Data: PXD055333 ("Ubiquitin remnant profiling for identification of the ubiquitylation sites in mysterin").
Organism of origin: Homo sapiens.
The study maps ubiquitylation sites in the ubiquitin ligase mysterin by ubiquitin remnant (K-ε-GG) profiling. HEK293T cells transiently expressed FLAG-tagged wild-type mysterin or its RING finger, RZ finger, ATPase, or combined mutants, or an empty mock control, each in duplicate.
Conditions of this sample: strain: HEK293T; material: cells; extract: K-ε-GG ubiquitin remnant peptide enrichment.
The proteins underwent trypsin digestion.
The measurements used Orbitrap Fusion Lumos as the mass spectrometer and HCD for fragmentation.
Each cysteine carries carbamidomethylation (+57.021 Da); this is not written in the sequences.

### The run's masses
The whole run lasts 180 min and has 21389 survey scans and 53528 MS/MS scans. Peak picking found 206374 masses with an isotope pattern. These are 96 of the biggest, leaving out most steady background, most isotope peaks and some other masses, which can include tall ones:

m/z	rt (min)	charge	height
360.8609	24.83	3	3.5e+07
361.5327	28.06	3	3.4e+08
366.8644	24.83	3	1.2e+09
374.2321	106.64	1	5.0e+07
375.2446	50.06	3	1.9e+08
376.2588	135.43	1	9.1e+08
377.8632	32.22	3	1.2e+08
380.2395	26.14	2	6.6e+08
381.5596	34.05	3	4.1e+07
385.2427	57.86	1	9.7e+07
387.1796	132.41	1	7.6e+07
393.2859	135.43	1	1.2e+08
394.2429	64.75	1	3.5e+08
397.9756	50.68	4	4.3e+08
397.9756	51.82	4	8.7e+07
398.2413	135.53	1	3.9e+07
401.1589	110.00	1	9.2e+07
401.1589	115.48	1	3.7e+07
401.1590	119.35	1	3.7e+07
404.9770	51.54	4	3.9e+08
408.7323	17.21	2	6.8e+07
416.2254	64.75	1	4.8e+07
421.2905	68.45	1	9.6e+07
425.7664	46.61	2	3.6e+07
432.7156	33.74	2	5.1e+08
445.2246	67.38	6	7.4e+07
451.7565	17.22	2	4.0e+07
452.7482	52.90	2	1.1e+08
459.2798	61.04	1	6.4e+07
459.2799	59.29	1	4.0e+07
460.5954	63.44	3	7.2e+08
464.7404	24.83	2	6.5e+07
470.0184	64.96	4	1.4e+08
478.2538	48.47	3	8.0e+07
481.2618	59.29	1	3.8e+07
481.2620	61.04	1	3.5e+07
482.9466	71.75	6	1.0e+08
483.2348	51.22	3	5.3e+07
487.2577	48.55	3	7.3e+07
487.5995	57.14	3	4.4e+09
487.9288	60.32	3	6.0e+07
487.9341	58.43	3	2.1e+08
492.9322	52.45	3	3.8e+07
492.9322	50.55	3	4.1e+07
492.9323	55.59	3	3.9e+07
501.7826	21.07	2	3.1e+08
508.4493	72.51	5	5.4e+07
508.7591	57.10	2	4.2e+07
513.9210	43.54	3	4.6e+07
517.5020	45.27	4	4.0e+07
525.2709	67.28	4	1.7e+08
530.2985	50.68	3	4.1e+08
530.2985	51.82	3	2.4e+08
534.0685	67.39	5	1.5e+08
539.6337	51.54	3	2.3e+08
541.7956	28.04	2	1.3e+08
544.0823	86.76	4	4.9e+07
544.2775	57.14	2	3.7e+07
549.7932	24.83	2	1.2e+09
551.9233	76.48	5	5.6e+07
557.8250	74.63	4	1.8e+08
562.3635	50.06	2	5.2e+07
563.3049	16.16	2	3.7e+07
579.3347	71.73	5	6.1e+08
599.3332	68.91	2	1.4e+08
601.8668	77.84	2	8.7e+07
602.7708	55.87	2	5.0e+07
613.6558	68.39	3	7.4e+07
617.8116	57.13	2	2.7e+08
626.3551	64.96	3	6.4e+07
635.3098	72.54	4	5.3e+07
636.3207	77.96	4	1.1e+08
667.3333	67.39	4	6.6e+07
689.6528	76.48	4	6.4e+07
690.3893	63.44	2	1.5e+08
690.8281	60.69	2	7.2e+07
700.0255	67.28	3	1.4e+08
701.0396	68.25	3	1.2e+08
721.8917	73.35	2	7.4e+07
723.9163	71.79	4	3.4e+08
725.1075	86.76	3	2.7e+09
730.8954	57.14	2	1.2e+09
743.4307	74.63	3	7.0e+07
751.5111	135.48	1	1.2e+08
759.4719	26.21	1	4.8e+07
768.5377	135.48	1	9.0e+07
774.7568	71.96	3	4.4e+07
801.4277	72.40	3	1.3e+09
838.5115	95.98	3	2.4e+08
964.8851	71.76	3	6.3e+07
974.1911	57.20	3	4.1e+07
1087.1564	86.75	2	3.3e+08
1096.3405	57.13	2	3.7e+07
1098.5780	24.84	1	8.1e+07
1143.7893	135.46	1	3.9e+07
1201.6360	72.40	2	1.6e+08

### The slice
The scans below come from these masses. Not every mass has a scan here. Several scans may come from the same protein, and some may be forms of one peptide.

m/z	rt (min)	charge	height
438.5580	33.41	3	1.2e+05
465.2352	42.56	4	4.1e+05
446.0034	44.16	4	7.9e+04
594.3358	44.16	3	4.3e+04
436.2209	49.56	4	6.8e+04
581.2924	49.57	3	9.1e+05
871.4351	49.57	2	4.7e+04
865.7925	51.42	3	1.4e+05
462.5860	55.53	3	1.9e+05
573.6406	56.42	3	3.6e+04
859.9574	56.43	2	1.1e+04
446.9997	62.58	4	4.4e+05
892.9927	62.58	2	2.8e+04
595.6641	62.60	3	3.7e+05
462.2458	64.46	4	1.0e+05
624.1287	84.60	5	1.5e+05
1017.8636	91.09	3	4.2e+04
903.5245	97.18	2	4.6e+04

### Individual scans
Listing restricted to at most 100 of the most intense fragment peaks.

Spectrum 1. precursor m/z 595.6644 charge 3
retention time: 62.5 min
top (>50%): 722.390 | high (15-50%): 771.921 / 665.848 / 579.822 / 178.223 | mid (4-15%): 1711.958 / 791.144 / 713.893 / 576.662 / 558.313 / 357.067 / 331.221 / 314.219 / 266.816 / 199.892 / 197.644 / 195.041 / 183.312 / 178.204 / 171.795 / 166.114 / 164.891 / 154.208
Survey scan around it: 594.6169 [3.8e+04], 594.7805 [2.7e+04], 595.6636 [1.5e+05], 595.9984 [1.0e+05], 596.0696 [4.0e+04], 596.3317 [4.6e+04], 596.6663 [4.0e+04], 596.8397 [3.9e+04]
Peptide: K(+114.04)VLGDLIFNQPDRR [very likely, 90%]
Source protein: Dephospho-CoA kinase domain-containing protein (DCAKD, Q8WVC6)
Ion assignments:
| m/z | ion |
|---|---|
| 166.11 | y2++ |
| 314.22 | a2 |
| 331.22 | y2 |
| 579.82 | y9++ |
| 665.85 | y11++ |
| 722.39 | y12++ |
| 771.92 | y13++ |

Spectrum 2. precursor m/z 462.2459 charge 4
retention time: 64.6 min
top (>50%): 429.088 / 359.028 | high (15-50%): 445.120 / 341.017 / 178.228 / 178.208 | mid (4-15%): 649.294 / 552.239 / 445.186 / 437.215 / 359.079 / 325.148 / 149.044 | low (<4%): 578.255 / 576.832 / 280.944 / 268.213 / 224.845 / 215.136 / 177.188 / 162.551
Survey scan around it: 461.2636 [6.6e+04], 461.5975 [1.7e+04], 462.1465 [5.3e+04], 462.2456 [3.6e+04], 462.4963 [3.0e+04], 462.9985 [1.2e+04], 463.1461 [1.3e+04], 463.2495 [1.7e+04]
Peptide: QEK(+114.04)RPLFLAPDFDR [toss-up, 60%]
Source protein: Very-long-chain (3R)-3-hydroxyacyl-CoA dehydratase 3 (HACD3, Q9P035), if the peptide is right
Ion assignments:
| m/z | ion |
|---|---|
| 325.15 | y5++ |
| 437.22 | y3 |
| 552.24 | y4 |
| 649.29 | y5 |

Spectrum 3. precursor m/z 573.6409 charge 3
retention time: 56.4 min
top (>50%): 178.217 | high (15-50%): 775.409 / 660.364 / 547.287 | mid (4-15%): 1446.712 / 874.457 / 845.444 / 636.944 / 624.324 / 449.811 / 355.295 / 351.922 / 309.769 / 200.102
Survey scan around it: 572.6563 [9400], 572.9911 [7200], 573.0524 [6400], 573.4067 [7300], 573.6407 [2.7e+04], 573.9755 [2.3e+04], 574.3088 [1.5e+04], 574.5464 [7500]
Peptide: TK(+114.04)PYIQVDIGGGQTK [very likely, 90%]
Source protein: Endoplasmic reticulum chaperone BiP (HSPA5, P11021)
Ion assignments:
| m/z | ion |
|---|---|
| 547.29 | y6 |
| 660.36 | y7 |
| 845.44 | b6 |
| 874.46 | y9 |

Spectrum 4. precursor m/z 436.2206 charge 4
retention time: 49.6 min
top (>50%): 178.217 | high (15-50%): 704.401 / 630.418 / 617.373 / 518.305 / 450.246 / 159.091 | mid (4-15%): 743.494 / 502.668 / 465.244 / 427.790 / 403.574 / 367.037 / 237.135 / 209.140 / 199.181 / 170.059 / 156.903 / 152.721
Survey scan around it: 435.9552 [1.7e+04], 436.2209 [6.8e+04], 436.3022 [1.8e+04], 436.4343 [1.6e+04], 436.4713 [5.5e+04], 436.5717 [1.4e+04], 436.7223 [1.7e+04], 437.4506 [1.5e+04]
Peptide: HVLDNSGEWSVTK(+114.04)R [very likely, 90%]
Source protein: Dephospho-CoA kinase domain-containing protein (DCAKD, Q8WVC6)
Ion assignments:
| m/z | ion |
|---|---|
| 159.09 | imm W |
| 209.14 | a2 |
| 237.14 | b2 |
| 465.24 | b4 |
| 518.31 | y3 |
| 617.37 | y4 |
| 704.40 | y5 |

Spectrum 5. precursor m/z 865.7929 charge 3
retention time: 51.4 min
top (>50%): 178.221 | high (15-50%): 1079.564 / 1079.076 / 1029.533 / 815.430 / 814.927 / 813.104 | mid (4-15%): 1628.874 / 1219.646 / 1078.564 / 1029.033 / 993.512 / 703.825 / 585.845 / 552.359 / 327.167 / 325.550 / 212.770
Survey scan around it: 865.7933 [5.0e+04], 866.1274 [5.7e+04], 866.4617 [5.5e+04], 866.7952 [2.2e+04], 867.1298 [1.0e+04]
Peptide: ASPALVAK(+114.04)DPGTVANKKEEEDLAK [toss-up, 60%]
Source protein: Signal transducing adapter molecule 1 (STAM, Q92783), if the peptide is right
Ion assignments:
| m/z | ion |
|---|---|
| 327.17 | b4 |
| 813.10 | y22+++ |
| 814.93 | y15++ |
| 815.43 | y15++ isotope |
| 993.51 | y17++ |
| 1029.03 | y18++ |
| 1078.56 | y19++ |

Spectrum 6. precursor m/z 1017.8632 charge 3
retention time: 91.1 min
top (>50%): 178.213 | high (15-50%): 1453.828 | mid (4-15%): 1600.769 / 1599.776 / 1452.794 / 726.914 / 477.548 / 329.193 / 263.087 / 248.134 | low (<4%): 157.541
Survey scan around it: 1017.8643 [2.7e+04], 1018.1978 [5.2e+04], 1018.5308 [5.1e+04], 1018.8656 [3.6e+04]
Peptide: MMITSQDVLHSWAVPTLGLK(+114.04)TDAIPGR [toss-up, 60%]
Source protein: Cytochrome c oxidase subunit 2 (MT-CO2, P00403), if the peptide is right
Ion assignments:
| m/z | ion |
|---|---|
| 263.09 | b2 |
| 329.19 | y3 |
| 726.91 | y13++ |
| 1452.79 | y13 |
| 1599.78 | b14 |
| 1600.77 | b14 isotope |

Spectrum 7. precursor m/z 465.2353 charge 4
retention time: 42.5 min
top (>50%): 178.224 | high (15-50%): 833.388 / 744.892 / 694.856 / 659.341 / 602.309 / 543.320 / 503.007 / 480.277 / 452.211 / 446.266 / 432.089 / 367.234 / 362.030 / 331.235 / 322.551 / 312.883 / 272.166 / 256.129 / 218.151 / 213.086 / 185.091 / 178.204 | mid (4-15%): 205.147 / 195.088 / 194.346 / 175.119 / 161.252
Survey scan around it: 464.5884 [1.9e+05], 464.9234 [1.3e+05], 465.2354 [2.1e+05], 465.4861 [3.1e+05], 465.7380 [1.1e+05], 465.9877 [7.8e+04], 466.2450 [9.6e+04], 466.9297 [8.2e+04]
Peptide: DPGTVANK(+114.04)KEEEDLAK [likely, 65%]; else DPGTVANKK(+114.04)EEEDLAK [long shot, 35%]
Source protein: Signal transducing adapter molecule 1 (STAM, Q92783)
Ion assignments, taking the likeliest candidate:
| m/z | ion |
|---|---|
| 185.09 | a2 |
| 213.09 | b2 |
| 218.15 | y2 |
| 256.13 | int PGT |
| 331.24 | y3 |
| 446.27 | y4 |
| 452.21 | b5-H2O |
| 602.31 | y9++ |
| 659.34 | y10++ |
| 694.86 | y11++ |
| 833.39 | y7 |

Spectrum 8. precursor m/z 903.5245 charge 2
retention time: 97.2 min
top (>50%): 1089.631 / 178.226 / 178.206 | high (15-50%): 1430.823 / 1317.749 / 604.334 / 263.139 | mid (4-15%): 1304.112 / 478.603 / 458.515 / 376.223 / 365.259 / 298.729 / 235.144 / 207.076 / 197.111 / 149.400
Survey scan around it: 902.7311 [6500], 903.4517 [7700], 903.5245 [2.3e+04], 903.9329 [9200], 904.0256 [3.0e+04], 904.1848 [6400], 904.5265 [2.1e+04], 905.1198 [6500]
Peptide: YVILDIPLLFETK(+114.04)K [likely, 80%]; else YVILDIPLLFETKK(+114.04) [long shot, 5%]
Source protein: Dephospho-CoA kinase domain-containing protein (DCAKD, Q8WVC6)
Ion assignments, taking the likeliest candidate:
| m/z | ion |
|---|---|
| 235.14 | a2 |
| 263.14 | b2 |
| 376.22 | b3 |
| 604.33 | b5 |
| 1089.63 | y8 |
| 1317.75 | y10 |
| 1430.82 | y11 |

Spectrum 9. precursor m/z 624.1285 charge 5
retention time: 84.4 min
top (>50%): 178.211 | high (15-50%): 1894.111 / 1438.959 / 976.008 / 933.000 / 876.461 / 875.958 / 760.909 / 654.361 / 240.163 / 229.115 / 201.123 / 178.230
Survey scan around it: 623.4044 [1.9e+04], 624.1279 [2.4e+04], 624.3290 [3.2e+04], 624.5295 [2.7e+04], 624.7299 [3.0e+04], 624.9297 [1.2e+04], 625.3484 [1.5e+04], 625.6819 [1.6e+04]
Peptide: VELSDVQNPAISITENVLHFK(+114.04)AQGHGAK [toss-up, 45%]; else VELSDVQNPAISITENVLHFKAQGHGAK(+114.04) [long shot, 15%]
Source protein: Very-long-chain (3R)-3-hydroxyacyl-CoA dehydratase 3 (HACD3, Q9P035), if the peptide is right
Ion assignments, taking the likeliest candidate:
| m/z | ion |
|---|---|
| 201.12 | a2 |
| 229.12 | b2 |
| 654.36 | y11++ |
| 760.91 | y13++ |
| 875.96 | y15++ |
| 876.46 | y15++ isotope |
| 976.01 | y17++ |

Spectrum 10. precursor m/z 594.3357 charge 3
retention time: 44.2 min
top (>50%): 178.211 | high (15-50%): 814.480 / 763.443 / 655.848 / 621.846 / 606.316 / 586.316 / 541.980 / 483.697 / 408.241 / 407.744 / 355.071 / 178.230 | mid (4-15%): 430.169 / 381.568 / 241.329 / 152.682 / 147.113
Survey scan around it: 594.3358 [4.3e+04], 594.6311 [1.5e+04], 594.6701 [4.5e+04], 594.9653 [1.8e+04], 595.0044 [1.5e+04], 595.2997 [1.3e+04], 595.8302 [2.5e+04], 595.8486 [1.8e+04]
Peptide: ASPALVAK(+114.04)DPGTVANKK [very likely, 90%]
Source protein: Signal transducing adapter molecule 1 (STAM, Q92783)
Ion assignments:
| m/z | ion |
|---|---|
| 147.11 | y1 |
| 407.74 | y8++ |
| 621.85 | y11++ |
| 763.44 | y14++ |
| 814.48 | y8 |

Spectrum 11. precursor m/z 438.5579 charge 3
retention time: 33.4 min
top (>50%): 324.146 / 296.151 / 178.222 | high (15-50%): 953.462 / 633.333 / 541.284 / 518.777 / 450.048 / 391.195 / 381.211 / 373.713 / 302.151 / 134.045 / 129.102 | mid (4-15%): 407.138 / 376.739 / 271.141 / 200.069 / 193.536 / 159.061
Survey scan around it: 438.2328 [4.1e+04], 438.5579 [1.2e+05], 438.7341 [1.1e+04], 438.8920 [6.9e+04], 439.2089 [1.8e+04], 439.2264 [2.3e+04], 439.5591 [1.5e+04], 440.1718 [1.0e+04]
Peptide: no reliable match

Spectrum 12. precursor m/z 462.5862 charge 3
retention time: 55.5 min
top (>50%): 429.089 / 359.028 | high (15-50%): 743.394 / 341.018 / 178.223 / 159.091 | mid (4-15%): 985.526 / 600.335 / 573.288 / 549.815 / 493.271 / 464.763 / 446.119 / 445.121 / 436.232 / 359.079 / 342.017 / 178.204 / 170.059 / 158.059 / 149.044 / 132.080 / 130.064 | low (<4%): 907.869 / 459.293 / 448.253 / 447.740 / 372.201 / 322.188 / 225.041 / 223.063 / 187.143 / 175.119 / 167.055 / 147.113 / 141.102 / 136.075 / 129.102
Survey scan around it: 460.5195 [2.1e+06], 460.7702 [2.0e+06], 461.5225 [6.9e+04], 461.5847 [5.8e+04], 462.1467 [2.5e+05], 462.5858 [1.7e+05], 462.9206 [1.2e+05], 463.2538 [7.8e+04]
Peptide: WTLK(+114.04)GIHNFR [near certain, 99%]
Source protein: WD repeat-containing protein 48 (WDR48, Q8TAF3)
Ion assignments:
| m/z | ion |
|---|---|
| 159.09 | imm W |
| 175.12 | y1 |
| 322.19 | y2 |
| 372.20 | y6++ |
| 436.23 | y3 |
| 493.27 | y7++ |
| 549.82 | y8++ |
| 573.29 | y4 |
| 600.34 | y9++ |
| 743.39 | y6 |
| 985.53 | y7 |

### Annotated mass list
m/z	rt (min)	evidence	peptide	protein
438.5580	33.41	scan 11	unassigned	-
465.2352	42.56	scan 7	DPGTVANK(+114.04)KEEEDLAK (site uncertain)	STAM
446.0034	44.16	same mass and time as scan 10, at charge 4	ASPALVAK(+114.04)DPGTVANKK	STAM
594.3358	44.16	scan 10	ASPALVAK(+114.04)DPGTVANKK	STAM
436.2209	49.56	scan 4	HVLDNSGEWSVTK(+114.04)R	DCAKD
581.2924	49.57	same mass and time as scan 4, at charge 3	HVLDNSGEWSVTK(+114.04)R	DCAKD
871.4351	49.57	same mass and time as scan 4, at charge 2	HVLDNSGEWSVTK(+114.04)R	DCAKD
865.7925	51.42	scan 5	ASPALVAK(+114.04)DPGTVANKKEEEDLAK (uncertain)	STAM, if the peptide is right
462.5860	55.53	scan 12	WTLK(+114.04)GIHNFR	WDR48
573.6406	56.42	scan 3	TK(+114.04)PYIQVDIGGGQTK	HSPA5
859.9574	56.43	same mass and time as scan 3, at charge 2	TK(+114.04)PYIQVDIGGGQTK	HSPA5
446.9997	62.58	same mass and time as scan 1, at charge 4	K(+114.04)VLGDLIFNQPDRR	DCAKD
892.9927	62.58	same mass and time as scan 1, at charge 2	K(+114.04)VLGDLIFNQPDRR	DCAKD
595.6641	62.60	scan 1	K(+114.04)VLGDLIFNQPDRR	DCAKD
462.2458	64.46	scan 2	QEK(+114.04)RPLFLAPDFDR (uncertain)	HACD3, if the peptide is right
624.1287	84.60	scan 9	VELSDVQNPAISITENVLHFK(+114.04)AQGHGAK (only a guess)	HACD3, if the peptide is right
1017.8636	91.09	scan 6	MMITSQDVLHSWAVPTLGLK(+114.04)TDAIPGR (uncertain)	MT-CO2, if the peptide is right
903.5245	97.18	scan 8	YVILDIPLLFETK(+114.04)K (site uncertain)	DCAKD

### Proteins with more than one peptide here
- Scans 1, 4 and 8: 3 peptides of Dephospho-CoA kinase domain-containing protein (DCAKD, Q8WVC6). These scans cover residues 67-80, 109-122 and 174-187 of its 231 residues.
- Scans 7 and 10: 2 peptides of Signal transducing adapter molecule 1 (STAM, Q92783). These scans cover residues 155-178 of its 540 residues. Scan 5 may belong here too.